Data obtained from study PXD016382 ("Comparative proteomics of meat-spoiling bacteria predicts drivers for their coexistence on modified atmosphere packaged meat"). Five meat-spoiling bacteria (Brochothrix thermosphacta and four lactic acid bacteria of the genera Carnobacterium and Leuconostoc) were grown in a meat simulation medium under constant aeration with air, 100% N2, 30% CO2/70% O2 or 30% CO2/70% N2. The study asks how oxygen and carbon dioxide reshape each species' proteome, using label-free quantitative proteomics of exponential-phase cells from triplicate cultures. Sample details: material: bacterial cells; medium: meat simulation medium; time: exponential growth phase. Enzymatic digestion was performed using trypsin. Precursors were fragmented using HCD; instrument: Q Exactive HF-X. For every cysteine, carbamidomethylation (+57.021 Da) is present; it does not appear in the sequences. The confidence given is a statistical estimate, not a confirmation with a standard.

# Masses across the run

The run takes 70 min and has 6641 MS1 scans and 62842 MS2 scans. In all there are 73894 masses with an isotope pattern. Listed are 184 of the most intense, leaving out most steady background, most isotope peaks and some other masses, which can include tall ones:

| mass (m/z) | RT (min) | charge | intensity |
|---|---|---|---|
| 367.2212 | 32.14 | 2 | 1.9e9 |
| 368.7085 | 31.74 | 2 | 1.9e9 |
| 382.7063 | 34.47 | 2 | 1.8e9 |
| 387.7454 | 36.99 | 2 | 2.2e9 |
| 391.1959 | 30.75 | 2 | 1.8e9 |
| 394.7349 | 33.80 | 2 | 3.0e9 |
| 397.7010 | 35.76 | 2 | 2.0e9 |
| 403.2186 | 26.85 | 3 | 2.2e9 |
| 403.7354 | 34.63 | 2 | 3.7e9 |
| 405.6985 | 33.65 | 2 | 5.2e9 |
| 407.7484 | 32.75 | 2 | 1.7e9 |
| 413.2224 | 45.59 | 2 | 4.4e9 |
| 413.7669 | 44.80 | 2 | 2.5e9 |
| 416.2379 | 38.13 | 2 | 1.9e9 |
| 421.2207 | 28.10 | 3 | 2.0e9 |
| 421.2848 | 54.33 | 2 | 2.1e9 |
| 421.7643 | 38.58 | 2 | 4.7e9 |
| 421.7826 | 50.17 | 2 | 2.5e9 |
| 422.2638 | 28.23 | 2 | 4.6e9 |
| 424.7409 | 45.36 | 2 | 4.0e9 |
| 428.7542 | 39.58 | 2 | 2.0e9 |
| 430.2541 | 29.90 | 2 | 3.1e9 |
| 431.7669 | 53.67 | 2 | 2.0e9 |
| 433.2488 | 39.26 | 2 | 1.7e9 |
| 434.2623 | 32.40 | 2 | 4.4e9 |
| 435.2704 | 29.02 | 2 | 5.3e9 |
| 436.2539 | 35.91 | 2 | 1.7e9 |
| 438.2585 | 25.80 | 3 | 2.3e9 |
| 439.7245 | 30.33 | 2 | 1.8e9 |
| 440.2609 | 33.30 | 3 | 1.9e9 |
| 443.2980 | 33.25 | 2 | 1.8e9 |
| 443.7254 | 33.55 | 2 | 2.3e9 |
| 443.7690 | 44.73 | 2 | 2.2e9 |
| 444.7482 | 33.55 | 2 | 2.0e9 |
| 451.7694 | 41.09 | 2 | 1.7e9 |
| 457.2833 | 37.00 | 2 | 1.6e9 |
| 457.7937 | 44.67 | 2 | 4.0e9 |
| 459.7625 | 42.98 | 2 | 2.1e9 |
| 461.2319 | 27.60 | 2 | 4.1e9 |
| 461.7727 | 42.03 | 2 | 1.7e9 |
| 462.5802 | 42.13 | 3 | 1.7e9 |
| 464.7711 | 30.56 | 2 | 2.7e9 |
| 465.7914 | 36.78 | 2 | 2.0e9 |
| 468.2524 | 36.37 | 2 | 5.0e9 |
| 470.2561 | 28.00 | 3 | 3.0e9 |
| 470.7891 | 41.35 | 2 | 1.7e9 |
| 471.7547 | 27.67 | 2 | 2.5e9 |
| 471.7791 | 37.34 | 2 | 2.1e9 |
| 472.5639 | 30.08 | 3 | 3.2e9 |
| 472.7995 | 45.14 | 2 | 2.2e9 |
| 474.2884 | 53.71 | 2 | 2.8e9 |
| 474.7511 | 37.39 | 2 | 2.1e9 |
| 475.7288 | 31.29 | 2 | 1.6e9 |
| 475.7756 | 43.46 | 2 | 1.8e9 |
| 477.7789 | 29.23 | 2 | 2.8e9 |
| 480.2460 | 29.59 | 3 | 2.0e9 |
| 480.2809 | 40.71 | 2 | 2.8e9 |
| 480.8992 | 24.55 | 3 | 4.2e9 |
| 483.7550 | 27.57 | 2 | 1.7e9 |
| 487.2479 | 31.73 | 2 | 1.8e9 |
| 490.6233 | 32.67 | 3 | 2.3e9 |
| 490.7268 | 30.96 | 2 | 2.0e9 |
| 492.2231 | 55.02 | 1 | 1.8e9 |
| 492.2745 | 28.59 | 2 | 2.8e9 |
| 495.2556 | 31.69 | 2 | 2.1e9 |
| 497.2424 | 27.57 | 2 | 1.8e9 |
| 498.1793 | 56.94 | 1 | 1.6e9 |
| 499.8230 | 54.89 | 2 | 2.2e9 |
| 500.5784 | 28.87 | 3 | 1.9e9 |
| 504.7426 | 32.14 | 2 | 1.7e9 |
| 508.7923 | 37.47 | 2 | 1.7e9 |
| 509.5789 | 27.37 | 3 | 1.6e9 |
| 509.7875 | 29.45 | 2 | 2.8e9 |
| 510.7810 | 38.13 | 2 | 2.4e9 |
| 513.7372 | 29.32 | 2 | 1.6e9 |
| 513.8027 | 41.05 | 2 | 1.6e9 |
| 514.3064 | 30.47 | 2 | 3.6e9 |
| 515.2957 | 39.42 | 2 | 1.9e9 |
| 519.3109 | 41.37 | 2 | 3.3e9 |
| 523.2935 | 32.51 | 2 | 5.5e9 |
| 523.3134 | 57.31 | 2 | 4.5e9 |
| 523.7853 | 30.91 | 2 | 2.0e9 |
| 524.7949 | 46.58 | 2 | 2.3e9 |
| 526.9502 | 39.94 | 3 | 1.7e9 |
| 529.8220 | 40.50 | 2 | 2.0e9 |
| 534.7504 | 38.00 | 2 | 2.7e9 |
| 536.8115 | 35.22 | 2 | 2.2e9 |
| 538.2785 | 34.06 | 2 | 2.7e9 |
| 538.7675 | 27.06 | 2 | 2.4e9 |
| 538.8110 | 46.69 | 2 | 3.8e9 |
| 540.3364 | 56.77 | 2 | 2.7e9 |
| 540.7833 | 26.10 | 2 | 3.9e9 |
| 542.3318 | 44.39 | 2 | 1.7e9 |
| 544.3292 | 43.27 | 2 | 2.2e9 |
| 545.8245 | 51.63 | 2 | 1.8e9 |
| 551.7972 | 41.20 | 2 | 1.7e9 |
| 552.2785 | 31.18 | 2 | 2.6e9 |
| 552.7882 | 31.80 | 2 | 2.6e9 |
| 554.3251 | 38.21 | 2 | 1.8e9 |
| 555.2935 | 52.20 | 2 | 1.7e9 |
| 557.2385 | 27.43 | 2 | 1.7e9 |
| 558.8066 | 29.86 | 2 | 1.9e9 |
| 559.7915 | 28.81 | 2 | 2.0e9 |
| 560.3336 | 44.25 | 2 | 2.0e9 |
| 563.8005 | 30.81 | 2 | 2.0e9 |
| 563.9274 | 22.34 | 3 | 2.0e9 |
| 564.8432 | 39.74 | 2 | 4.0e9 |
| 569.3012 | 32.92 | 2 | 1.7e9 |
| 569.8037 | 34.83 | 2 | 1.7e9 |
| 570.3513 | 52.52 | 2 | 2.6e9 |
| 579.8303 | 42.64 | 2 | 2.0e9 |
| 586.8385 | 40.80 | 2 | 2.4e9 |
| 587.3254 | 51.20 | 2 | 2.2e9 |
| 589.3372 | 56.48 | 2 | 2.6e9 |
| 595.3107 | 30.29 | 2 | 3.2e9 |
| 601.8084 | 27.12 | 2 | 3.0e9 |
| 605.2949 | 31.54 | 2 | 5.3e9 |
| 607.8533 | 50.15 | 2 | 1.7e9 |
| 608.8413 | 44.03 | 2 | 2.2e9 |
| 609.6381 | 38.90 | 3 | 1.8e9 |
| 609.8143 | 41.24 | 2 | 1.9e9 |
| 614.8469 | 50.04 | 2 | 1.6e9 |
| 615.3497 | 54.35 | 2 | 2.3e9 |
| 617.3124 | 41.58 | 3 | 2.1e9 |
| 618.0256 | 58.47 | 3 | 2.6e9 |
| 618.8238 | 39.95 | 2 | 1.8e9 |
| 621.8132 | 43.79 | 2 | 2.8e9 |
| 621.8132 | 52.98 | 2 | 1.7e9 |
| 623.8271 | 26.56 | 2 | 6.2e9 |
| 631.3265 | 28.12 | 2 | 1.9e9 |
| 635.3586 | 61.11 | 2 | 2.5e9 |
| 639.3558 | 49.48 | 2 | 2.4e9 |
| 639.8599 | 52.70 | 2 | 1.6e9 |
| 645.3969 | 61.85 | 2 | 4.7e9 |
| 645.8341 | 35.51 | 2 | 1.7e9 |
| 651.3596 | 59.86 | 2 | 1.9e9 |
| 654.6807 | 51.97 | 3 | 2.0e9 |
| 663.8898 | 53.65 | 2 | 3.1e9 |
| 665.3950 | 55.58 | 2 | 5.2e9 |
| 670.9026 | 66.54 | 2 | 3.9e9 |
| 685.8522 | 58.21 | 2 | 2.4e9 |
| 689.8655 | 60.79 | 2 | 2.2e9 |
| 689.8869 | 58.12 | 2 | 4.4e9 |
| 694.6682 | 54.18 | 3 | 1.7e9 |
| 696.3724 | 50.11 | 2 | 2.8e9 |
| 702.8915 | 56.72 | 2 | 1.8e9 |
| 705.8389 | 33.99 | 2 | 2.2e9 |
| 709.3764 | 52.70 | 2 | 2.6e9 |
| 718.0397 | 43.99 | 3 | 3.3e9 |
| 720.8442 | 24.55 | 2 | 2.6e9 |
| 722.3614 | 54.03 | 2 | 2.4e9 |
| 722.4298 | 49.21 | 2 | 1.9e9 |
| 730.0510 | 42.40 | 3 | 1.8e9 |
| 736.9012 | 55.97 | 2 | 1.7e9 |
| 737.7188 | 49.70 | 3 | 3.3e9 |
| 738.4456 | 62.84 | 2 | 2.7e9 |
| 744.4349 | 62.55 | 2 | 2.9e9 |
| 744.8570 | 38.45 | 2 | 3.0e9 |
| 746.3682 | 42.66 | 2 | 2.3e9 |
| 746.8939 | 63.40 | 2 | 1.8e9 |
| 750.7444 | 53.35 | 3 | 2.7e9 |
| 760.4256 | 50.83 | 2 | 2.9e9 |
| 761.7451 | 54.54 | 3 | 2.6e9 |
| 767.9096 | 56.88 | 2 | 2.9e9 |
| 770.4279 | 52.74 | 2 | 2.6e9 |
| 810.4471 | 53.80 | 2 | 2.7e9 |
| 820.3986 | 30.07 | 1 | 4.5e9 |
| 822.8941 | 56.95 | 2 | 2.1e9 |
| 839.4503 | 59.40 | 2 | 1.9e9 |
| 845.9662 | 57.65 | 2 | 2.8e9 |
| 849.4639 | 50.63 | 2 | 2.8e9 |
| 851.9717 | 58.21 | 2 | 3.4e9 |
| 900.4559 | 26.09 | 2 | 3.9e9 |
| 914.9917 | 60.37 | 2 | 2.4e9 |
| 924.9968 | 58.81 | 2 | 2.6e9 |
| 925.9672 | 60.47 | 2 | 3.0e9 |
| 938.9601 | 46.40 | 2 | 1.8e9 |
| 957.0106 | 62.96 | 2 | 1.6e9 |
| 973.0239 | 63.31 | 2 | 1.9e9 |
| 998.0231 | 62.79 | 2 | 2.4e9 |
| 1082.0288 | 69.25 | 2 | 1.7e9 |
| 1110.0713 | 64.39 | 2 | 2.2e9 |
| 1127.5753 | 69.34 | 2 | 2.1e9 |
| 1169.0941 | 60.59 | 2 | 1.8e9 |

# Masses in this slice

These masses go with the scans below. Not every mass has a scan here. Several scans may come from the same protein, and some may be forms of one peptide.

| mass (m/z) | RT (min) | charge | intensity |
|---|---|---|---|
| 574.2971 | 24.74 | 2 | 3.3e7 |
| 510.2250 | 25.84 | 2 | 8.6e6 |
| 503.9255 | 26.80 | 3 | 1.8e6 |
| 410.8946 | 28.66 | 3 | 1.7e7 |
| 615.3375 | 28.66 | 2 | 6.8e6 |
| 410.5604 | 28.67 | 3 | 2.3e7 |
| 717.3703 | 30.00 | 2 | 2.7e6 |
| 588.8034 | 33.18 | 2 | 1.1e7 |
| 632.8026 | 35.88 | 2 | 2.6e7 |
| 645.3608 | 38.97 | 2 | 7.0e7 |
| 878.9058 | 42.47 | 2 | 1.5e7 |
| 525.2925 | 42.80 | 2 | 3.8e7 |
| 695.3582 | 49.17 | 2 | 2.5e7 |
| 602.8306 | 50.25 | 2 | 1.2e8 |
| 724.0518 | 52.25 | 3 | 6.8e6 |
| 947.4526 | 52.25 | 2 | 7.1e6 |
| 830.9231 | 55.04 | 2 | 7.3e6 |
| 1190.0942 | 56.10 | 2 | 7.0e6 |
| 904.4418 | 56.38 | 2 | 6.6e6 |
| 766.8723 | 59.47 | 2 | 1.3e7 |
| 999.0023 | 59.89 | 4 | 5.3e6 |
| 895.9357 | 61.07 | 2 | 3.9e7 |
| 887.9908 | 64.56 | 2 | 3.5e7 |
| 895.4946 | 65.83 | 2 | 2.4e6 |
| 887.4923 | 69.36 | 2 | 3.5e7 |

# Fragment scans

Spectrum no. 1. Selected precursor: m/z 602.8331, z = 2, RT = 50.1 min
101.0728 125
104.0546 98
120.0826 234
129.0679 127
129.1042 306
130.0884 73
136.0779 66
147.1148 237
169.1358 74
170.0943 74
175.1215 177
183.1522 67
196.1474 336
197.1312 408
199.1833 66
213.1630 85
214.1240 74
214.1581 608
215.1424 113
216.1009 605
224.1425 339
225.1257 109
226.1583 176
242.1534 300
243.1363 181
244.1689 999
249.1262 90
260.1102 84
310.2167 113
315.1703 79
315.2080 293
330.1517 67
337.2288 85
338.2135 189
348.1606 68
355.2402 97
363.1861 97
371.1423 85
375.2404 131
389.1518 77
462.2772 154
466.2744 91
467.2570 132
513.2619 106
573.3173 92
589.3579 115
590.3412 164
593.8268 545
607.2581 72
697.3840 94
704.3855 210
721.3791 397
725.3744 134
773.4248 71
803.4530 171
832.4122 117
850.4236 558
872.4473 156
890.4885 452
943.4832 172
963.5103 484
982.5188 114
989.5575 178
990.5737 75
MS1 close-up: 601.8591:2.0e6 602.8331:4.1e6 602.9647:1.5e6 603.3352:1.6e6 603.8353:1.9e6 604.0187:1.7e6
Shortlist:
- QLIEMQFAPK (0.99)
Fragment assignments: 147.1148 -> y1 | 244.1689 -> y2 | 315.2080 -> y3 | 462.2772 -> y4 | 590.3412 -> y5 | 721.3791 -> y6 | 850.4236 -> y7 | 963.5103 -> y8 | 242.1534 -> b2 | 355.2402 -> b3 | 129.1042 -> y1-H2O | 130.0884 -> y1-NH3 | 226.1583 -> y2-H2O | 832.4122 -> y7-H2O | 224.1425 -> b2-H2O | 225.1257 -> b2-NH3 | 337.2288 -> b3-H2O | 338.2135 -> b3-NH3 | 466.2744 -> b4-H2O | 467.2570 -> b4-NH3 | 725.3744 -> b6-H2O | 872.4473 -> b7-H2O | 943.4832 -> b8-H2O | 101.0728 -> a1 | 214.1581 -> a2 | 593.8268 -> precursor-H2O^2 | 215.1424 -> IE-CO internal | 243.1363 -> IE internal | 260.1102 -> MQ internal | 371.1423 -> EMQ-H2O internal | 389.1518 -> EMQ internal | 104.0546 -> imm M | 120.0826 -> imm F

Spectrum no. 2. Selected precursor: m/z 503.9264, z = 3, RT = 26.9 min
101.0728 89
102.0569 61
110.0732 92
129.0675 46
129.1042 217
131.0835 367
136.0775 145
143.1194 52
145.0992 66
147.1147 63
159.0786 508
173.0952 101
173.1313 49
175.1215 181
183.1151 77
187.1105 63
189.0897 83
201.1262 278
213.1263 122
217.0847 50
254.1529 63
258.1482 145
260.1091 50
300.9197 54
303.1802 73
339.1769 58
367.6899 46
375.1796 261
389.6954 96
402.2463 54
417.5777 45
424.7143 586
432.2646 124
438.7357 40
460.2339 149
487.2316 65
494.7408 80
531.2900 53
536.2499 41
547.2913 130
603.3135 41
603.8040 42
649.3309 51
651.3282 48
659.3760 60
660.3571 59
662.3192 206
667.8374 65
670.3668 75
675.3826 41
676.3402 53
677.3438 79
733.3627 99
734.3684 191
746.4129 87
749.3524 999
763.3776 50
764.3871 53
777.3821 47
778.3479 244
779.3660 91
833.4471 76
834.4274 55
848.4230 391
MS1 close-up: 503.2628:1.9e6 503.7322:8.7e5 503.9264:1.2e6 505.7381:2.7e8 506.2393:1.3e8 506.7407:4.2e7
Shortlist:
- ASQQGHQIEEVGAR (0.90)
Fragment assignments: 175.1215 -> y1 | 303.1802 -> y3 | 402.2463 -> y4 | 531.2900 -> y5 | 676.3402 -> y12^2 | 159.0786 -> b2 | 603.3135 -> y11-H2O^2 | 603.8040 -> y11-NH3^2 | 667.8374 -> y12-NH3^2 | 131.0835 -> a2 | 101.0728 -> imm Q | 102.0569 -> imm E | 110.0732 -> imm H

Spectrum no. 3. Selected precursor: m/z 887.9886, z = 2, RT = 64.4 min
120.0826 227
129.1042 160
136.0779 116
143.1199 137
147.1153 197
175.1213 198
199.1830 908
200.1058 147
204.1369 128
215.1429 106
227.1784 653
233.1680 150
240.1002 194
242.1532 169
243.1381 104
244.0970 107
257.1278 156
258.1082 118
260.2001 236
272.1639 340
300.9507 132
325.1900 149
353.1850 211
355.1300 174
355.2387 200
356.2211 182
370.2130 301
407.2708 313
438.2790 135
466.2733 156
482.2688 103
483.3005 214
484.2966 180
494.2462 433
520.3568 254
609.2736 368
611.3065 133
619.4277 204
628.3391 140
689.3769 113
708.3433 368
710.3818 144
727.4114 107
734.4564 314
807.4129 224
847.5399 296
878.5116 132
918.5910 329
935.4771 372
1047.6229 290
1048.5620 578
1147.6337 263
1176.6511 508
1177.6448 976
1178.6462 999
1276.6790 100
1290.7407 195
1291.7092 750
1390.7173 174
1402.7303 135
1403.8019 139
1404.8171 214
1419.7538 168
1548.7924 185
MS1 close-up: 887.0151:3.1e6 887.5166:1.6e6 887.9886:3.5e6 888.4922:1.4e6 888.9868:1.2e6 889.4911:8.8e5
Shortlist:
- TGLLNEVLQVVN(+0.98)SMTR (0.98)
Fragment assignments: 175.1213 -> y1 | 494.2462 -> y4 | 609.2736 -> y5 | 708.3433 -> y6 | 807.4129 -> y7 | 935.4771 -> y8 | 1048.5620 -> y9 | 1147.6337 -> y10 | 1276.6790 -> y11 | 1390.7173 -> y12 | 272.1639 -> b3 | 628.3391 -> b6 | 727.4114 -> b7 | 482.2688 -> b5-NH3 | 611.3065 -> b6-NH3 | 710.3818 -> b7-NH3

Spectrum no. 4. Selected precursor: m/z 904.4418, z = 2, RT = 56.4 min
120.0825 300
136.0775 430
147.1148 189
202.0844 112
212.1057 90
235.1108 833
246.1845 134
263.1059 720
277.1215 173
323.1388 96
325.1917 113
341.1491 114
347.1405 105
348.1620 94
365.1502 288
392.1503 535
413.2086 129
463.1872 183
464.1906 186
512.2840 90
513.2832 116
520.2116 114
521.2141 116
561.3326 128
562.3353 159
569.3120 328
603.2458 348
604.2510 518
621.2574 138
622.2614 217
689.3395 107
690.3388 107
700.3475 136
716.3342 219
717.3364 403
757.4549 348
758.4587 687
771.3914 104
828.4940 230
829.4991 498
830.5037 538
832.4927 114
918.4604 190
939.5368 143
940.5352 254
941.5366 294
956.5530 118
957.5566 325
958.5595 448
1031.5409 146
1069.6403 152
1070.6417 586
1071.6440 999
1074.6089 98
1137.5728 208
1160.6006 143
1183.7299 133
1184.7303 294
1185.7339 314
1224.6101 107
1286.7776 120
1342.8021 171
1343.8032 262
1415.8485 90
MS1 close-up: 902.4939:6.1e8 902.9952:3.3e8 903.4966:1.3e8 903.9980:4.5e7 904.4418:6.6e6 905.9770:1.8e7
Shortlist:
- FGNSELEIFAMPNNPK (0.45)
- NSYFASPLFSEM(+15.99)ELR selected as M+1 (0.15)
Fragment assignments, assuming the first: 147.1148 -> y1 | 569.3120 -> y5 | 700.3475 -> y6 | 771.3914 -> y7 | 918.4604 -> y8 | 1031.5409 -> y9 | 1160.6006 -> y10 | 120.0825 -> imm F

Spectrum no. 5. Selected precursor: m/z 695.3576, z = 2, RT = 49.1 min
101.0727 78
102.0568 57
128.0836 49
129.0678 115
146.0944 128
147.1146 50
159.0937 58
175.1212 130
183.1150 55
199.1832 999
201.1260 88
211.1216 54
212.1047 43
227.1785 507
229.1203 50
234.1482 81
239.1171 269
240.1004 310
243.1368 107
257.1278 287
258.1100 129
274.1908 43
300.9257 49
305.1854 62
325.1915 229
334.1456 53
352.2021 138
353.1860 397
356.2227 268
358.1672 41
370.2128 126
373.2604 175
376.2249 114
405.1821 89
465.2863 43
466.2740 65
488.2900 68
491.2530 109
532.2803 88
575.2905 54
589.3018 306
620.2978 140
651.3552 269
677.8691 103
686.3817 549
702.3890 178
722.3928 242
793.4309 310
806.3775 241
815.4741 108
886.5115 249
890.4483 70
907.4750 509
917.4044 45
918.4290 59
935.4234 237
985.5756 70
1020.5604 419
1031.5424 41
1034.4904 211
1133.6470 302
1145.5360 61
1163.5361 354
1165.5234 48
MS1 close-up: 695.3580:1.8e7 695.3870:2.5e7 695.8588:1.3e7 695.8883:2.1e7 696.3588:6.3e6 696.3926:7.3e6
Shortlist:
- LIEVEWEDAASK (0.99)
Fragment assignments: 147.1146 -> y1 | 234.1482 -> y2 | 305.1854 -> y3 | 376.2249 -> y4 | 491.2530 -> y5 | 620.2978 -> y6 | 806.3775 -> y7 | 935.4234 -> y8 | 1034.4904 -> y9 | 1163.5361 -> y10 | 227.1785 -> b2 | 356.2227 -> b3 | 917.4044 -> y8-H2O | 1145.5360 -> y10-H2O | 199.1832 -> a2 | 258.1100 -> DAA internal | 358.1672 -> EVE internal | 102.0568 -> imm E | 159.0937 -> imm W

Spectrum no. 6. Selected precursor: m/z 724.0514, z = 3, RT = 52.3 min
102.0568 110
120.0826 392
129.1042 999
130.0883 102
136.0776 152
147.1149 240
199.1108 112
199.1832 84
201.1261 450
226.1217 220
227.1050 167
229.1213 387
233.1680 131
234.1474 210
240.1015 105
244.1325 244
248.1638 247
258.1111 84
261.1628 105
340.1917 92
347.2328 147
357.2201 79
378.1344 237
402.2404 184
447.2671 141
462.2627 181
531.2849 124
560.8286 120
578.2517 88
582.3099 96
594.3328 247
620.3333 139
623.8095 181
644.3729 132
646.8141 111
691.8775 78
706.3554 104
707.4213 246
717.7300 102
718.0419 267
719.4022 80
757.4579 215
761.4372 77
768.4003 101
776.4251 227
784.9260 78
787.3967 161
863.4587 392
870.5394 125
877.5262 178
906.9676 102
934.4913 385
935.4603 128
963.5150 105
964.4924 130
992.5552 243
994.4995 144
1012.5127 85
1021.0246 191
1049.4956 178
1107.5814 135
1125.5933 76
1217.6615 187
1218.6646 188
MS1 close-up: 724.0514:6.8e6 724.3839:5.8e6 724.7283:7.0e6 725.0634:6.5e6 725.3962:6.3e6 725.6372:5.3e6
Shortlist:
- KDIEDSVFDKDGLLFAQTK selected as M+1 (0.99)
Fragment assignments: 147.1149 -> y1 | 248.1638 -> y2 | 447.2671 -> y4 | 594.3328 -> y5 | 707.4213 -> y6 | 877.5262 -> y8 | 992.5552 -> y9 | 560.8286 -> y10^2 | 691.8775 -> y12^2 | 784.9260 -> y14^2 | 906.9676 -> y16^2 | 963.5150 -> y17^2 | 1021.0246 -> y18^2 | 244.1325 -> b2 | 357.2201 -> b3 | 787.3967 -> b7 | 1049.4956 -> b9 | 646.8141 -> b11^2 | 129.1042 -> y1-H2O | 130.0883 -> y1-NH3 | 402.2404 -> y7-NH3^2 | 1217.6615 -> y11-H2O | 1218.6646 -> y11-NH3 | 776.4251 -> y14-NH3^2 | 1012.5127 -> y18-NH3^2 | 226.1217 -> b2-H2O | 227.1050 -> b2-NH3 | 340.1917 -> b3-NH3 | 718.0419 -> precursor-NH3^3 | 102.0568 -> imm E | 120.0826 -> imm F

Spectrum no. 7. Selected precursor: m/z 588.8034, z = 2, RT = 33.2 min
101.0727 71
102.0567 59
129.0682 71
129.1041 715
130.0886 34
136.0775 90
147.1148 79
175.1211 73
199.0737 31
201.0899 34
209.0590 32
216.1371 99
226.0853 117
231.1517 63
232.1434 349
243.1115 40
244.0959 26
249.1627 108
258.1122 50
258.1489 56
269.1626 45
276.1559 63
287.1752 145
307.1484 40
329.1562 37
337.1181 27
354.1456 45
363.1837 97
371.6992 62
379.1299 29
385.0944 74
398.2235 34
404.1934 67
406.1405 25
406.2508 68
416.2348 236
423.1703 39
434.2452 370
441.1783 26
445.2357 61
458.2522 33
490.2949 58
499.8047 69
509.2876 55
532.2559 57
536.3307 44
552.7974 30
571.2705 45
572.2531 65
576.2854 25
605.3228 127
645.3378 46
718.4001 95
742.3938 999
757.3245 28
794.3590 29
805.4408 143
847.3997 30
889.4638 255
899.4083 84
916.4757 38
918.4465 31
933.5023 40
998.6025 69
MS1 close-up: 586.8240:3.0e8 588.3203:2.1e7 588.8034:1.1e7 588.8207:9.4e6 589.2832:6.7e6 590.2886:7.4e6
Shortlist:
- ENQSLDTIEK (0.90)
Fragment assignments: 147.1148 -> y1 | 276.1559 -> y2 | 490.2949 -> y4 | 605.3228 -> y5 | 805.4408 -> y7 | 933.5023 -> y8 | 244.0959 -> b2 | 129.1041 -> y1-H2O | 130.0886 -> y1-NH3 | 258.1489 -> y2-H2O | 916.4757 -> y8-NH3 | 458.2522 -> y8-H2O^2 | 226.0853 -> b2-H2O | 354.1456 -> b3-H2O | 441.1783 -> b4-H2O | 102.0567 -> a1 | 101.0727 -> imm Q

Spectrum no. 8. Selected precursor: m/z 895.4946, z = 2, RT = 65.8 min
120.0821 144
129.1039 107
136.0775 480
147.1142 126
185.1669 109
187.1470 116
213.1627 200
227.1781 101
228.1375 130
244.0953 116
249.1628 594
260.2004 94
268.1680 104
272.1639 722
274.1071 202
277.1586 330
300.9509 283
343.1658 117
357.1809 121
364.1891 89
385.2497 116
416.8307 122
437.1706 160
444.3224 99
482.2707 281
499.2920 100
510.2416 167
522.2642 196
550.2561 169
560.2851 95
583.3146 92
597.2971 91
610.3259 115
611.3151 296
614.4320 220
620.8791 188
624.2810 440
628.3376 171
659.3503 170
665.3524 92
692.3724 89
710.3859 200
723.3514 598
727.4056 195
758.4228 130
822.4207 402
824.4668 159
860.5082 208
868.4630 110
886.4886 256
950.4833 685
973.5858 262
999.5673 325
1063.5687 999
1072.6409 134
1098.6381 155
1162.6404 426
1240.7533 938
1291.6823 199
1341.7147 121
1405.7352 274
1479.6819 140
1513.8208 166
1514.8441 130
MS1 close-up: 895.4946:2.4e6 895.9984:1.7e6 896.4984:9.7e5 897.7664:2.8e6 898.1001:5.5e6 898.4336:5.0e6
Relative to scan 3, this peptide measures about 15.01 Da heavier. The peaks in common include that scan's b3, b6 and b7. Moved by the same mass: scan 3's y5 to 624.2810, y6 to 723.3514, y7 to 822.4207, y8 to 950.4833, y9 to 1063.5687.
Shortlist:
- TGLLNEVLQVVNSM(+15.99)TR (0.99)
Fragment assignments: 510.2416 -> y4 | 624.2810 -> y5 | 723.3514 -> y6 | 822.4207 -> y7 | 950.4833 -> y8 | 1063.5687 -> y9 | 1162.6404 -> y10 | 1291.6823 -> y11 | 1405.7352 -> y12 | 272.1639 -> b3 | 385.2497 -> b4 | 499.2920 -> b5 | 628.3376 -> b6 | 727.4056 -> b7 | 560.2851 -> y5-CH4SO | 659.3503 -> y6-CH4SO | 758.4228 -> y7-CH4SO | 999.5673 -> y9-CH4SO | 1098.6381 -> y10-CH4SO | 482.2707 -> b5-NH3 | 610.3259 -> b6-H2O | 611.3151 -> b6-NH3 | 710.3859 -> b7-NH3 | 886.4886 -> precursor-H2O^2 | 185.1669 -> VL-CO internal | 213.1627 -> VL internal | 227.1781 -> LL internal | 228.1375 -> LN internal | 244.0953 -> NE internal | 343.1658 -> NEV internal | 357.1809 -> LNE internal

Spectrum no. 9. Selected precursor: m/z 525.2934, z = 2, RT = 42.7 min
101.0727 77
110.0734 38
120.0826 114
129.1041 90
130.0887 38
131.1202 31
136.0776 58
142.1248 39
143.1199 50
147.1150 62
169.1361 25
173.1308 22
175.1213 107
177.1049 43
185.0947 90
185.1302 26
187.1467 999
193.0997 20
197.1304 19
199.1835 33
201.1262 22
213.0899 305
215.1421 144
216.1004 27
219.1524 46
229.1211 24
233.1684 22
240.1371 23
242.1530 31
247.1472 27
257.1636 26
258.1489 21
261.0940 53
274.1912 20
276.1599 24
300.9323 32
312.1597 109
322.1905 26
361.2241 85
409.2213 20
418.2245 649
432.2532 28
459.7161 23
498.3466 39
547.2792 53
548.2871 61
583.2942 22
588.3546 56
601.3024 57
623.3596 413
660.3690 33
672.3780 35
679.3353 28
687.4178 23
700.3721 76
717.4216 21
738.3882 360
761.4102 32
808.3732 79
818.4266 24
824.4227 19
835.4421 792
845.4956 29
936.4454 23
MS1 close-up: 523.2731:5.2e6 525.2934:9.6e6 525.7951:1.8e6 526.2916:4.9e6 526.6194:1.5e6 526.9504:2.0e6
Shortlist:
- TIPDVYSVR (0.90)
Fragment assignments: 175.1213 -> y1 | 274.1912 -> y2 | 361.2241 -> y3 | 623.3596 -> y5 | 738.3882 -> y6 | 835.4421 -> y7 | 418.2245 -> y7^2 | 215.1421 -> b2 | 257.1636 -> y2-NH3 | 409.2213 -> y7-H2O^2 | 197.1304 -> b2-H2O | 187.1467 -> a2 | 185.0947 -> PD-CO internal | 213.0899 -> PD internal | 312.1597 -> PDV internal | 136.0776 -> imm Y

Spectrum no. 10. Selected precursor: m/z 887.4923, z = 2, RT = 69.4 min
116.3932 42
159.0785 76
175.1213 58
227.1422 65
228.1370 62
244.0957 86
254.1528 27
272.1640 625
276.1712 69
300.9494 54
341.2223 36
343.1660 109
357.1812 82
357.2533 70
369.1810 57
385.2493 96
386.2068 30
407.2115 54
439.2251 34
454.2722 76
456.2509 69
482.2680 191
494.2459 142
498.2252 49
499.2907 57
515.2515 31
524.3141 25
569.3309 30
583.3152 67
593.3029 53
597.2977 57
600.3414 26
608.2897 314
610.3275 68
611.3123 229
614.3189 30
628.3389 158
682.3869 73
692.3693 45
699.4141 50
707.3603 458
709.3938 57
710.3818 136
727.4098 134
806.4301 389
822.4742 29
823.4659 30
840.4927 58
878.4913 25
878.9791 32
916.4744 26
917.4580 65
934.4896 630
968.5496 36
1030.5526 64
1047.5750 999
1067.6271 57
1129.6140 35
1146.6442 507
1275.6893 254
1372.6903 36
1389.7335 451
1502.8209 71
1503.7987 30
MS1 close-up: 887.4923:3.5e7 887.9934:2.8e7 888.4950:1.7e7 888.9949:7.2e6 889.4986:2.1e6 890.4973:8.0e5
Compared with scan 3, this peptide measures about 0.99 Da lighter. The peaks in common include scan 3's b3, b6, b7, y1 and y4. Shifted by that mass: that scan's y5 to 608.2897, y6 to 707.3603, y7 to 806.4301, y8 to 934.4896, y9 to 1047.5750.
Shortlist:
- TGLLNEVLQVVNSMTR (0.99)
Fragment assignments: 175.1213 -> y1 | 276.1712 -> y2 | 407.2115 -> y3 | 494.2459 -> y4 | 608.2897 -> y5 | 707.3603 -> y6 | 806.4301 -> y7 | 934.4896 -> y8 | 1047.5750 -> y9 | 1146.6442 -> y10 | 1275.6893 -> y11 | 1389.7335 -> y12 | 1502.8209 -> y13 | 159.0785 -> b2 | 272.1640 -> b3 | 385.2493 -> b4 | 499.2907 -> b5 | 628.3389 -> b6 | 727.4098 -> b7 | 840.4927 -> b8 | 968.5496 -> b9 | 1067.6271 -> b10 | 916.4744 -> y8-H2O | 917.4580 -> y8-NH3 | 1030.5526 -> y9-NH3 | 1129.6140 -> y10-NH3 | 254.1528 -> b3-H2O | 482.2680 -> b5-NH3 | 610.3275 -> b6-H2O | 611.3123 -> b6-NH3 | 709.3938 -> b7-H2O | 710.3818 -> b7-NH3 | 823.4659 -> b8-NH3 | 357.2533 -> a4 | 600.3414 -> a6 | 699.4141 -> a7 | 878.4913 -> precursor-H2O^2 | 878.9791 -> precursor-NH3^2 | 228.1370 -> LN internal | 244.0957 -> NE internal | 341.2223 -> LLN internal | 343.1660 -> NEV internal | 357.1812 -> LNE internal | 456.2509 -> LNEV internal

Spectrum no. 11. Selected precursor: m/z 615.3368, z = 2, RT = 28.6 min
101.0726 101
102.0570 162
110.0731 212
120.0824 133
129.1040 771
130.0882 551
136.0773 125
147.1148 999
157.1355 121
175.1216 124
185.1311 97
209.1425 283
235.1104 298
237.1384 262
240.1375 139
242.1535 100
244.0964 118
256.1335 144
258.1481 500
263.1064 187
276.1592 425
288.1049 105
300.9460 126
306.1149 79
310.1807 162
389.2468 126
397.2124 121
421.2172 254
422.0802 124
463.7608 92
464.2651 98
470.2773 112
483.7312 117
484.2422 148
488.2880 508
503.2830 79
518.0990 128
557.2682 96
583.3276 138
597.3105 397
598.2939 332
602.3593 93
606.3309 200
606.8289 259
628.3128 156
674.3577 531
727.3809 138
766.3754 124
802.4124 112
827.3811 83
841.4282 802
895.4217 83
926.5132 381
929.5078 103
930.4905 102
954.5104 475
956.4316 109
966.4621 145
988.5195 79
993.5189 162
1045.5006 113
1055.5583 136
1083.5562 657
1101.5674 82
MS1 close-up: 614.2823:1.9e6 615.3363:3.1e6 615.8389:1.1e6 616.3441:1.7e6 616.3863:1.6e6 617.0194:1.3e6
Shortlist:
- LQDRDVNIEK (0.99)
Fragment assignments: 147.1148 -> y1 | 276.1592 -> y2 | 389.2468 -> y3 | 602.3593 -> y5 | 988.5195 -> y8 | 242.1535 -> b2 | 628.3128 -> b5 | 727.3809 -> b6 | 841.4282 -> b7 | 421.2172 -> b7^2 | 954.5104 -> b8 | 1083.5562 -> b9 | 129.1040 -> y1-H2O | 130.0882 -> y1-NH3 | 258.1481 -> y2-H2O | 926.5132 -> a8 | 1055.5583 -> a9 | 606.3309 -> precursor-H2O^2 | 606.8289 -> precursor-NH3^2 | 101.0726 -> imm Q | 102.0570 -> imm E

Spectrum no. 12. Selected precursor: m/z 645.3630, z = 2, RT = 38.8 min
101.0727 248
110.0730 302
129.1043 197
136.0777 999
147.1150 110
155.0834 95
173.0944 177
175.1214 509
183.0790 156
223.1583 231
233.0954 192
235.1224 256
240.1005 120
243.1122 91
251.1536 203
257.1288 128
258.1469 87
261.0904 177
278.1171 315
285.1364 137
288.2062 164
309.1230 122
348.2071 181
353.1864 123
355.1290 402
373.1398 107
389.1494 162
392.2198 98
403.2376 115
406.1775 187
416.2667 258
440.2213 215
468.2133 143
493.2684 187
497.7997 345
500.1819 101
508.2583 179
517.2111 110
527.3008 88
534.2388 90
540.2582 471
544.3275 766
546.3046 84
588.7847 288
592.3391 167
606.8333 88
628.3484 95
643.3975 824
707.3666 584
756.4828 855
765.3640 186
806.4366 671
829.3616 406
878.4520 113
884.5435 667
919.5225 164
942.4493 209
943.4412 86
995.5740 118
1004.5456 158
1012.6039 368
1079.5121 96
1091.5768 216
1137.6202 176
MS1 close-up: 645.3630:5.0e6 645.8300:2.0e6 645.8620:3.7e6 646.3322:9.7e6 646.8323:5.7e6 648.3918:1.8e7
Shortlist:
- YNQQLVQQIR (0.99)
Fragment assignments: 175.1214 -> y1 | 288.2062 -> y2 | 416.2667 -> y3 | 544.3275 -> y4 | 643.3975 -> y5 | 756.4828 -> y6 | 884.5435 -> y7 | 1012.6039 -> y8 | 278.1171 -> b2 | 406.1775 -> b3 | 534.2388 -> b4 | 527.3008 -> y4-NH3 | 995.5740 -> y8-NH3 | 261.0904 -> b2-NH3 | 389.1494 -> b3-NH3 | 517.2111 -> b4-NH3 | 243.1122 -> NQ internal | 257.1288 -> QQ internal | 101.0727 -> imm Q | 136.0777 -> imm Y

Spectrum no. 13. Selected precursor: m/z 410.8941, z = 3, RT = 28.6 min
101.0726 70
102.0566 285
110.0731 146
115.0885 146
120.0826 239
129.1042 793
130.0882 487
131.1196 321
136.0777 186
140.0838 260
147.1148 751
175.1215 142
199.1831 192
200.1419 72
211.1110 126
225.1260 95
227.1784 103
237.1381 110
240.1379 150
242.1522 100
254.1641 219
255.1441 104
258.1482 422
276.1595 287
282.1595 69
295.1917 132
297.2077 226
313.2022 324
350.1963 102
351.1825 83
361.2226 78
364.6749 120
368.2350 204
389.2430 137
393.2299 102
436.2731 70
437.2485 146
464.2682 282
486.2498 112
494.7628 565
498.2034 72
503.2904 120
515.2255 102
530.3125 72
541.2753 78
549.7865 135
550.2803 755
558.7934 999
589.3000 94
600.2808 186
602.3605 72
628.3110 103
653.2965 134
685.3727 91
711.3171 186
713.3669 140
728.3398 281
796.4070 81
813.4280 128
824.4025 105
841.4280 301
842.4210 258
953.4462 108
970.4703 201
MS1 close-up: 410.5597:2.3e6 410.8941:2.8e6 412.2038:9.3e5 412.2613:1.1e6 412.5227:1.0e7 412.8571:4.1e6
Shortlist:
- LQDRDVNIEK selected as M+1 (0.99)
Fragment assignments: 147.1148 -> y1 | 276.1595 -> y2 | 389.2430 -> y3 | 503.2904 -> y4 | 602.3605 -> y5 | 437.2485 -> y7^2 | 494.7628 -> y8^2 | 558.7934 -> y9^2 | 242.1522 -> b2 | 628.3110 -> b5 | 841.4280 -> b7 | 129.1042 -> y1-H2O | 130.0882 -> y1-NH3 | 258.1482 -> y2-H2O | 486.2498 -> y8-NH3^2 | 549.7865 -> y9-H2O^2 | 550.2803 -> y9-NH3^2 | 225.1260 -> b2-NH3 | 824.4025 -> b7-NH3 | 813.4280 -> a7 | 515.2255 -> QDRD internal | 101.0726 -> imm Q | 102.0566 -> imm E

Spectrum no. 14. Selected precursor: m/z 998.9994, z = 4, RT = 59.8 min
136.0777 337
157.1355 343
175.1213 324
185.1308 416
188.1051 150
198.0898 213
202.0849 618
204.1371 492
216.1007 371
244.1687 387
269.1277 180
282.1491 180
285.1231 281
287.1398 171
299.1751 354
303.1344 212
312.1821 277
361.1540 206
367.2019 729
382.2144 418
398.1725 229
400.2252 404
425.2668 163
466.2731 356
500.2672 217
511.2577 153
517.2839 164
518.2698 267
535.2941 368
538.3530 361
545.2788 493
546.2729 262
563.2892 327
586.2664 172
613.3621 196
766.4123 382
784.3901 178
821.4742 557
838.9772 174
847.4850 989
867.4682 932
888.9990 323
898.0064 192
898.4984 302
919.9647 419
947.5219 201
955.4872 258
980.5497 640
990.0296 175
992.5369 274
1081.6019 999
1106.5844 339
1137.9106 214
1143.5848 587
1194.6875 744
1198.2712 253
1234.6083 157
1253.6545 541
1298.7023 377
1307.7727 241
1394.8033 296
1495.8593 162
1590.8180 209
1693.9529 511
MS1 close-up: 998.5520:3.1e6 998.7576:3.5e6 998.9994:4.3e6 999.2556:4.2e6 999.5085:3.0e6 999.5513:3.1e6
Shortlist: none found

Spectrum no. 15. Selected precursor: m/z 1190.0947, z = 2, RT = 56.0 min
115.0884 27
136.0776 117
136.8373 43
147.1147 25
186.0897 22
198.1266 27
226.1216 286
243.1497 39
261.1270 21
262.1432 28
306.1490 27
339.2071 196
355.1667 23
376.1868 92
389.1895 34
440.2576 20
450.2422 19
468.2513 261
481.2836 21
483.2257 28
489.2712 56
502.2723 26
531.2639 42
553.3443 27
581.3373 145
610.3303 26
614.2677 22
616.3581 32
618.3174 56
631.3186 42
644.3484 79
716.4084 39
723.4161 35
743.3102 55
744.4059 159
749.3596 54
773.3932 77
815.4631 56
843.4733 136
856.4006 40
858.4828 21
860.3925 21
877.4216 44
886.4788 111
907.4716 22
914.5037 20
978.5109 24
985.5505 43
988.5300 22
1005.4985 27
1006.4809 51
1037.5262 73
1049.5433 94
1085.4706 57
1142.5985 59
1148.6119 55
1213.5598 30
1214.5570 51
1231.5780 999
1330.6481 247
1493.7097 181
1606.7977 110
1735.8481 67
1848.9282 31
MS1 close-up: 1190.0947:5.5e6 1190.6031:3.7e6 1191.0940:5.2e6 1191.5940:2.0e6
Shortlist:
- AAYPQLELYVPQEQMEINDK (0.99)
Fragment assignments: 147.1147 -> y1 | 262.1432 -> y2 | 376.1868 -> y3 | 489.2712 -> y4 | 618.3174 -> y5 | 749.3596 -> y6 | 877.4216 -> y7 | 1231.5780 -> y10 | 1330.6481 -> y11 | 1493.7097 -> y12 | 1606.7977 -> y13 | 1735.8481 -> y14 | 1848.9282 -> y15 | 1037.5262 -> y17^2 | 306.1490 -> b3 | 531.2639 -> b5 | 644.3484 -> b6 | 773.3932 -> b7 | 886.4788 -> b8 | 1049.5433 -> b9 | 1148.6119 -> b10 | 860.3925 -> y7-NH3 | 1213.5598 -> y10-H2O | 1214.5570 -> y10-NH3 | 115.0884 -> a2 | 858.4828 -> a8 | 198.1266 -> PQ-CO internal | 226.1216 -> PQ internal | 261.1270 -> YP internal | 339.2071 -> PQL internal | 355.1667 -> PQE internal | 389.1895 -> YPQ internal | 468.2513 -> PQLE internal | 483.2257 -> PQEQ internal | 502.2723 -> YPQL internal | 581.3373 -> PQLEL internal | 614.2677 -> PQEQM internal | 743.3102 -> PQEQME internal | 744.4059 -> PQLELY internal | 136.0776 -> imm Y

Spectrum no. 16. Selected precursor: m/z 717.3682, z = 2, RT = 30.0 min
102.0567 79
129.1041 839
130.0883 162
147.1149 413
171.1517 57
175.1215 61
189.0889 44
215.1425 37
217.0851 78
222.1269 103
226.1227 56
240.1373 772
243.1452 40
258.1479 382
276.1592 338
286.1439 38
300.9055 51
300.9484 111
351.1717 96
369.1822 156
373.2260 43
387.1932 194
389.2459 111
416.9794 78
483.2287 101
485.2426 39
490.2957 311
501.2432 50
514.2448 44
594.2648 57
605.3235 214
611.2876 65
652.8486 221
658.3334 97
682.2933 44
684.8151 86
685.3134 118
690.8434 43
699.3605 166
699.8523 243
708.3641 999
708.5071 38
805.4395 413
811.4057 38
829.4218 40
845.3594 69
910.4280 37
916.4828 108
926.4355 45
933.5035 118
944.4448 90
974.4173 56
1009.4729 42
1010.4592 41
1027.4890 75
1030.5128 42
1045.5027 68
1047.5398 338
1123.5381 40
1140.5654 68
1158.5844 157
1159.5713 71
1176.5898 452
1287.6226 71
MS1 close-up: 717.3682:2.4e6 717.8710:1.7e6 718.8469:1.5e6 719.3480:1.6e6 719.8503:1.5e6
Compared with scan 7, the neutral mass is about 257.13 Da heavier. Recurring here: scan 7's y1, y2, y4, y5, y7 and y8.
Shortlist:
- EKENQSLDTIEK (0.99)
Fragment assignments: 147.1149 -> y1 | 276.1592 -> y2 | 389.2459 -> y3 | 490.2957 -> y4 | 605.3235 -> y5 | 805.4395 -> y7 | 933.5035 -> y8 | 1047.5398 -> y9 | 1176.5898 -> y10 | 652.8486 -> y11^2 | 258.1479 -> b2 | 387.1932 -> b3 | 501.2432 -> b4 | 829.4218 -> b7 | 944.4448 -> b8 | 1045.5027 -> b9 | 1158.5844 -> b10 | 1287.6226 -> b11 | 129.1041 -> y1-H2O | 130.0883 -> y1-NH3 | 916.4828 -> y8-NH3 | 1030.5128 -> y9-NH3 | 1159.5713 -> y10-NH3 | 240.1373 -> b2-H2O | 369.1822 -> b3-H2O | 483.2287 -> b4-H2O | 611.2876 -> b5-H2O | 811.4057 -> b7-H2O | 926.4355 -> b8-H2O | 1027.4890 -> b9-H2O | 514.2448 -> b9-H2O^2 | 1140.5654 -> b10-H2O | 102.0567 -> a1 | 708.3641 -> precursor-H2O^2 | 189.0889 -> DT-CO internal | 215.1425 -> TI internal | 217.0851 -> DT internal

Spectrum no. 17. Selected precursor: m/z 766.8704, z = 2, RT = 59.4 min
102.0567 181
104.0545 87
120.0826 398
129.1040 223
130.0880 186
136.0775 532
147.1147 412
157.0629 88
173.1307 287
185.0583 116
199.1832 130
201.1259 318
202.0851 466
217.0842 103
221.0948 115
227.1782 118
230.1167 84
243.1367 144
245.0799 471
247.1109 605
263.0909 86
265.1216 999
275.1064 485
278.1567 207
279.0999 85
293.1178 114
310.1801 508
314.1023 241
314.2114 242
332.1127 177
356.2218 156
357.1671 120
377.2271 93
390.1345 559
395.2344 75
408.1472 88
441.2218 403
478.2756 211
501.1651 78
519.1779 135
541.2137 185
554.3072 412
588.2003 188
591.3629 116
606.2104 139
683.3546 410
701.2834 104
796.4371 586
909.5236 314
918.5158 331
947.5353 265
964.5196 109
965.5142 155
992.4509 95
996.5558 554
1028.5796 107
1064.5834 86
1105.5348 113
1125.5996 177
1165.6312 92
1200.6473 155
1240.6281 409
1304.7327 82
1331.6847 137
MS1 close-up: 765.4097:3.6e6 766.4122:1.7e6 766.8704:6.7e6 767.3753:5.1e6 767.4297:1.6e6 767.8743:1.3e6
Shortlist:
- EYDESLLELMYK (0.99)
Fragment assignments: 147.1147 -> y1 | 310.1801 -> y2 | 441.2218 -> y3 | 554.3072 -> y4 | 683.3546 -> y5 | 796.4371 -> y6 | 909.5236 -> y7 | 996.5558 -> y8 | 1125.5996 -> y9 | 1240.6281 -> y10 | 293.1178 -> b2 | 408.1472 -> b3 | 129.1040 -> y1-H2O | 130.0880 -> y1-NH3 | 275.1064 -> b2-H2O | 390.1345 -> b3-H2O | 519.1779 -> b4-H2O | 606.2104 -> b5-H2O | 102.0567 -> a1 | 265.1216 -> a2 | 173.1307 -> SL-CO internal | 199.1832 -> LL-CO internal | 201.1259 -> SL internal | 217.0842 -> ES internal | 227.1782 -> LL internal | 243.1367 -> LE internal | 245.0799 -> DE internal | 279.0999 -> YD internal | 314.1023 -> DES-H2O internal | 314.2114 -> SLL internal | 332.1127 -> DES internal | 356.2218 -> LLE internal | 104.0545 -> imm M | 136.0775 -> imm Y

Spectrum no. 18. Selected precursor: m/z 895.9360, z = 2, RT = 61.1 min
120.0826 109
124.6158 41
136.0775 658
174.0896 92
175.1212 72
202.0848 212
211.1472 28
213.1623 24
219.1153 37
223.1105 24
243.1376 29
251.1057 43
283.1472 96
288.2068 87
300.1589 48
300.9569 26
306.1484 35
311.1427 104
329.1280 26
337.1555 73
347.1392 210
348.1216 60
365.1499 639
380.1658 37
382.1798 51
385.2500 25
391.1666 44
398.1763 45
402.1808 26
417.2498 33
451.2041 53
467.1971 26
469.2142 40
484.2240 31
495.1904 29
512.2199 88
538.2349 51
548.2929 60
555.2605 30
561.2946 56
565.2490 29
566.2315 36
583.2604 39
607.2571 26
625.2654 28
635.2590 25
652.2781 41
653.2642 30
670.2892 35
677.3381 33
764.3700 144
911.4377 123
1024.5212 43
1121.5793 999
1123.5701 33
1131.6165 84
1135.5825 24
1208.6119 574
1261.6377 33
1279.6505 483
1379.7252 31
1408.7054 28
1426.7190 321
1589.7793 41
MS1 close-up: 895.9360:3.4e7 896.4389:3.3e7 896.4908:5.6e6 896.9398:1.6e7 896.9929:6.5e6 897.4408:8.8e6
Shortlist:
- NSYFASPLFSEMELR (0.99)
Fragment assignments: 175.1212 -> y1 | 288.2068 -> y2 | 417.2498 -> y3 | 548.2929 -> y4 | 677.3381 -> y5 | 764.3700 -> y6 | 911.4377 -> y7 | 1024.5212 -> y8 | 1121.5793 -> y9 | 561.2946 -> y9^2 | 1208.6119 -> y10 | 1279.6505 -> y11 | 1426.7190 -> y12 | 1589.7793 -> y13 | 202.0848 -> b2 | 365.1499 -> b3 | 512.2199 -> b4 | 583.2604 -> b5 | 670.2892 -> b6 | 1261.6377 -> y11-H2O | 1408.7054 -> y12-H2O | 347.1392 -> b3-H2O | 348.1216 -> b3-NH3 | 495.1904 -> b4-NH3 | 565.2490 -> b5-H2O | 566.2315 -> b5-NH3 | 652.2781 -> b6-H2O | 653.2642 -> b6-NH3 | 174.0896 -> a2 | 337.1555 -> a3 | 484.2240 -> a4 | 555.2605 -> a5 | 211.1472 -> PL internal | 219.1153 -> FA internal | 223.1105 -> SY-CO internal | 243.1376 -> EL internal | 251.1057 -> SY internal | 283.1472 -> YF-CO internal | 306.1484 -> FAS internal | 311.1427 -> YF internal | 380.1658 -> SYF-H2O internal | 382.1798 -> YFA internal | 398.1763 -> SYF internal | 469.2142 -> SYFA internal | 120.0826 -> imm F | 136.0775 -> imm Y

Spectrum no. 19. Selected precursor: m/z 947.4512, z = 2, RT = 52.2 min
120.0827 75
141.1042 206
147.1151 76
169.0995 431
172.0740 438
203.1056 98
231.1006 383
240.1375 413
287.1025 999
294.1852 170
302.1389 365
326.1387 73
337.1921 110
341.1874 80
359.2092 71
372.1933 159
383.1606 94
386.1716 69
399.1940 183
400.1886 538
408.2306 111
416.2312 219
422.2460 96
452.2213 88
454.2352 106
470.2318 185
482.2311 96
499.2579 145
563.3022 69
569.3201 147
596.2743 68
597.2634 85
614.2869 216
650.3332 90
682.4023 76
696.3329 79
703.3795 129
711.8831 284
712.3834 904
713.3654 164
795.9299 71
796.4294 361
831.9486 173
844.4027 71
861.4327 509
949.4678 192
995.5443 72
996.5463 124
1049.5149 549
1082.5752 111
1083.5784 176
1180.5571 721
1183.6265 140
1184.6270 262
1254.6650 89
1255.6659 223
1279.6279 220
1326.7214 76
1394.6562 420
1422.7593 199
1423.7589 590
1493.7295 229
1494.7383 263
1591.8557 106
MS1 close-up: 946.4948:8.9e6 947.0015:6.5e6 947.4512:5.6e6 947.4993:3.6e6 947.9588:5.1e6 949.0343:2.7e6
Shortlist:
- NGDIVDVMTSPNSFGPSR selected as M+1 (0.90)
Fragment assignments: 359.2092 -> y3 | 416.2312 -> y4 | 563.3022 -> y5 | 650.3332 -> y6 | 861.4327 -> y8 | 1049.5149 -> y10 | 1180.5571 -> y11 | 1279.6279 -> y12 | 1394.6562 -> y13 | 1493.7295 -> y14 | 172.0740 -> b2 | 287.1025 -> b3 | 400.1886 -> b4 | 499.2579 -> b5 | 614.2869 -> b6 | 844.4027 -> b8 | 383.1606 -> b4-NH3 | 482.2311 -> b5-NH3 | 596.2743 -> b6-H2O | 597.2634 -> b6-NH3 | 696.3329 -> b7-NH3 | 372.1933 -> a4 | 386.1716 -> SPNS internal | 120.0827 -> imm F | 1494.7383 -> y14+i

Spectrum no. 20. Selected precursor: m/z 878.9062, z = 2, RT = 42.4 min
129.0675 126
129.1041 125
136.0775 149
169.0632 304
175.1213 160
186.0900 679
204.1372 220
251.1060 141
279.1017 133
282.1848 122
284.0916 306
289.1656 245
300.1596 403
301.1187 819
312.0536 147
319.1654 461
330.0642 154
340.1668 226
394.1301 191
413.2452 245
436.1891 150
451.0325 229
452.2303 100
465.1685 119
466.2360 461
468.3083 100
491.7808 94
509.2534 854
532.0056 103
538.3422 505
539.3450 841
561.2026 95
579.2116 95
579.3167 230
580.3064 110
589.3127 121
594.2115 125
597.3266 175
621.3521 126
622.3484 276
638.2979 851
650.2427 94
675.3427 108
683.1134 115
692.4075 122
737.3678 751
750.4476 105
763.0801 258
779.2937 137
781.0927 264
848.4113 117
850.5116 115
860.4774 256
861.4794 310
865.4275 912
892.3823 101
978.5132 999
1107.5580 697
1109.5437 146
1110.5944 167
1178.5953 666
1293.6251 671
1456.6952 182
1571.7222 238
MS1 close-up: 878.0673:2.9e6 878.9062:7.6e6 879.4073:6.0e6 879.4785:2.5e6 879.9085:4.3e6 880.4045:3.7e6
Shortlist:
- GQDYDAELQVEGYNR (0.99)
Fragment assignments: 175.1213 -> y1 | 289.1656 -> y2 | 452.2303 -> y3 | 509.2534 -> y4 | 638.2979 -> y5 | 737.3678 -> y6 | 865.4275 -> y7 | 978.5132 -> y8 | 1107.5580 -> y9 | 1178.5953 -> y10 | 1293.6251 -> y11 | 1456.6952 -> y12 | 1571.7222 -> y13 | 186.0900 -> b2 | 301.1187 -> b3 | 579.2116 -> b5 | 779.2937 -> b7 | 892.3823 -> b8 | 169.0632 -> b2-NH3 | 284.0916 -> b3-NH3 | 561.2026 -> b5-H2O | 251.1060 -> DY-CO internal | 279.1017 -> DY internal | 394.1301 -> DYD internal | 465.1685 -> DYDA internal | 136.0775 -> imm Y

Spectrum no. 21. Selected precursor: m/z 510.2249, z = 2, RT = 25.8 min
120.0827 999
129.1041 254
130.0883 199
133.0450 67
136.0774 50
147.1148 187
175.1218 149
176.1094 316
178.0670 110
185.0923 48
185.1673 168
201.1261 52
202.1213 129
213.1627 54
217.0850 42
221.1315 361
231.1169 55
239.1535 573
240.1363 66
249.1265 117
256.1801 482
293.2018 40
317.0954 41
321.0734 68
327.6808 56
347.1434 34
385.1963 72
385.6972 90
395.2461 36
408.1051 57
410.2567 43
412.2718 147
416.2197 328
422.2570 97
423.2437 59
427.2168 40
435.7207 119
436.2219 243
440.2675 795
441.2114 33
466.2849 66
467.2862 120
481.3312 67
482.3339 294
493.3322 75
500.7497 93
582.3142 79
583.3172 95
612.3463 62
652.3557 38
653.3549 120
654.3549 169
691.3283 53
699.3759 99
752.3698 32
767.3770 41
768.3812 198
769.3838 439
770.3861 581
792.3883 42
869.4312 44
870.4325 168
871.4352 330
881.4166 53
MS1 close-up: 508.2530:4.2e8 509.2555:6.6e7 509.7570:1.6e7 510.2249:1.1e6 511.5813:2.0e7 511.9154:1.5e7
Shortlist:
- CCSPVPGDK (0.90)
Fragment assignments: 147.1148 -> y1 | 416.2197 -> y4 | 612.3463 -> y6 | 699.3759 -> y7 | 321.0734 -> b2 | 408.1051 -> b3 | 129.1041 -> y1-H2O | 130.0883 -> y1-NH3 | 133.0450 -> a1

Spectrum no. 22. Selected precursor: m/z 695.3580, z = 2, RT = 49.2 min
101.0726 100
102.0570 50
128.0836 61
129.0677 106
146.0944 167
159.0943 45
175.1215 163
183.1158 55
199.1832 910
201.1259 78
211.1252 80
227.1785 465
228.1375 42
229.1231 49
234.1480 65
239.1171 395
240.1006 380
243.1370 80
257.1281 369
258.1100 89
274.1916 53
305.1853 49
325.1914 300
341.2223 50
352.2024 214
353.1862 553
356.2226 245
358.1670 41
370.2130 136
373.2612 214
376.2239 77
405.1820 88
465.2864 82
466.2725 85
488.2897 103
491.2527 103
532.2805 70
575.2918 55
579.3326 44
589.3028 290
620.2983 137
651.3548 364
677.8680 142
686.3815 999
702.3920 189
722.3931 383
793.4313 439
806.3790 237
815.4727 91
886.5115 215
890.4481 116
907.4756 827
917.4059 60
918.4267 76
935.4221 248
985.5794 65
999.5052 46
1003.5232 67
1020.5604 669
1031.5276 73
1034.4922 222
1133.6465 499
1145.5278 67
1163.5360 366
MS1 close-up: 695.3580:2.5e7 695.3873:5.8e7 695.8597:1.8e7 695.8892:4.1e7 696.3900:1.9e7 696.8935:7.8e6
Same precursor as scan 5 and at about the same time. Shared peaks include scan 5's y3, y4, y5, y6, y7, y8, y9 and y10.
Shortlist:
- LIEVEWEDAASK (0.99)
Fragment assignments: 234.1480 -> y2 | 305.1853 -> y3 | 376.2239 -> y4 | 491.2527 -> y5 | 620.2983 -> y6 | 806.3790 -> y7 | 935.4221 -> y8 | 1034.4922 -> y9 | 1163.5360 -> y10 | 227.1785 -> b2 | 356.2226 -> b3 | 917.4059 -> y8-H2O | 1145.5278 -> y10-H2O | 199.1832 -> a2 | 258.1100 -> DAA internal | 358.1670 -> EVE internal | 102.0570 -> imm E | 159.0943 -> imm W

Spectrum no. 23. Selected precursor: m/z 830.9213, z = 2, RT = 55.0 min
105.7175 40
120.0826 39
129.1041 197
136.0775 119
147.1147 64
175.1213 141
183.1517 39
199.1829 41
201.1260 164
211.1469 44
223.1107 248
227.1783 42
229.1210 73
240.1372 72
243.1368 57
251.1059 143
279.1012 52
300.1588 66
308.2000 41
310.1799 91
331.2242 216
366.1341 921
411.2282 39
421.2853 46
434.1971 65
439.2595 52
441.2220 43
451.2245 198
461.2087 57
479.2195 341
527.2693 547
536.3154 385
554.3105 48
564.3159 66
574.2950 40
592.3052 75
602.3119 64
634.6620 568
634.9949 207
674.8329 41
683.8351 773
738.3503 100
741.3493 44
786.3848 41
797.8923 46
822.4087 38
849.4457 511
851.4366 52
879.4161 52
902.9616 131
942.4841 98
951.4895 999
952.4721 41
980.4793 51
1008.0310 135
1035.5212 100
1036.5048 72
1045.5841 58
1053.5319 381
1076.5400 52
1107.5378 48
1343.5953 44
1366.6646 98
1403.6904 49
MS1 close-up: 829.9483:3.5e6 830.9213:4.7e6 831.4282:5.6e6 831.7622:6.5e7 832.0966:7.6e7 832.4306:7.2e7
Compared with scan 17, this peptide measures about 128.10 Da heavier. The peaks in common include scan 17's y1, y2, y3 and y4.
Shortlist:
- KEYDESLLELMYK (0.90)
Fragment assignments: 147.1147 -> y1 | 310.1799 -> y2 | 441.2220 -> y3 | 554.3105 -> y4 | 1403.6904 -> y11 | 1107.5378 -> b9 | 129.1041 -> y1-H2O | 240.1372 -> b2-H2O | 822.4087 -> precursor-NH3^2 | 136.0775 -> imm Y
Probably mixed in: FGISEM(+15.99)EITDEAFR, 2+, precursor 830.89. Ions: 175.1213 -> y1 | 738.3503 -> y6 | 851.4366 -> y7 | 980.4793 -> y8 | 1343.5953 -> y11

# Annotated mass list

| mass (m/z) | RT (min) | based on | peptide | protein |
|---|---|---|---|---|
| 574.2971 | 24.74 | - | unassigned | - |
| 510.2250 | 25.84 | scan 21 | CCSPVPGDK | GTP diphosphokinase (A0AAW9JR63) |
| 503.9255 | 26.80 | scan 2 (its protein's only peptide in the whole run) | ASQQGHQIEEVGAR | ilvC (rests on one peptide) |
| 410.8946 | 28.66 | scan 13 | LQDRDVNIEK selected as M+1 | GTP diphosphokinase (A0AAW9JR63) |
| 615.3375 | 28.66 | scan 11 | LQDRDVNIEK | GTP diphosphokinase (A0AAW9JR63) |
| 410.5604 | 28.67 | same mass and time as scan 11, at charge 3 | LQDRDVNIEK | GTP diphosphokinase (A0AAW9JR63) |
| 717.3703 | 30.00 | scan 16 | EKENQSLDTIEK | GTP diphosphokinase (A0AAW9JR63) |
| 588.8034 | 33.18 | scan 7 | ENQSLDTIEK | GTP diphosphokinase (A0AAW9JR63) |
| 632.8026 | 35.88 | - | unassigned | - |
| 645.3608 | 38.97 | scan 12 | YNQQLVQQIR | Nucleoside 2-deoxyribosyltransferase (A0AAW9JZJ4) |
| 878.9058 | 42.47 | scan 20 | GQDYDAELQVEGYNR | GTP diphosphokinase (A0AAW9JR63) |
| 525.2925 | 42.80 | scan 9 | TIPDVYSVR | GTP diphosphokinase (A0AAW9JR63) |
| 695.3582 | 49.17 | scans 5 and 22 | LIEVEWEDAASK | GTP diphosphokinase (A0AAW9JR63) |
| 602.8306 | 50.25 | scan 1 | QLIEMQFAPK | GTP diphosphokinase (A0AAW9JR63) |
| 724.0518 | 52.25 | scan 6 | KDIEDSVFDKDGLLFAQTK selected as M+1 | YaaL family protein (A0AAW9K4B4) |
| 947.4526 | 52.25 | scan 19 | NGDIVDVMTSPNSFGPSR selected as M+1 | GTP diphosphokinase (A0AAW9JR63) |
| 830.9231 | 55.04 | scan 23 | KEYDESLLELMYK | YaaL family protein (A0AAW9K4B4) |
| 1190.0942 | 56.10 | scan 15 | AAYPQLELYVPQEQMEINDK | Nucleoside 2-deoxyribosyltransferase (A0AAW9JZJ4) |
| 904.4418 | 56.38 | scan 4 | FGNSELEIFAMPNNPK (only a guess) | VOC family protein (A0AAW9K155), if the peptide is right |
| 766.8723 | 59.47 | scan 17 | EYDESLLELMYK | YaaL family protein (A0AAW9K4B4) |
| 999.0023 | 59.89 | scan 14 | unassigned | - |
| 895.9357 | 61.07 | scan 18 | NSYFASPLFSEMELR | Nucleoside 2-deoxyribosyltransferase (A0AAW9JZJ4) |
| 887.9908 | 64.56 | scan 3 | TGLLNEVLQVVN(+0.98)SMTR | GTP diphosphokinase (A0AAW9JR63) |
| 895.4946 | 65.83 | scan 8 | TGLLNEVLQVVNSM(+15.99)TR | GTP diphosphokinase (A0AAW9JR63) |
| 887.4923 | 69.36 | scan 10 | TGLLNEVLQVVNSMTR | GTP diphosphokinase (A0AAW9JR63) |

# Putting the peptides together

- Scans 1, 3, 5, 7, 8, 9, 10, 11, 13, 16, 19, 20, 21 and 22: 10 peptides of GTP diphosphokinase (RAK27_05020, A0AAW9JR63). These scans cover residues 446-463, 484-493, 501-510, 562-573, 605-613, 644-686 and 724-732 of its 736 residues.
- Scans 6, 17 and 23: 3 peptides of YaaL family protein (RAK27_12065, A0AAW9K4B4). These scans cover residues 13-25 and 34-52 of its 76 residues.
- Scans 12, 15 and 18: 3 peptides of Nucleoside 2-deoxyribosyltransferase (RAK27_02775, A0AAW9JZJ4). These scans cover residues 4-48 of its 158 residues.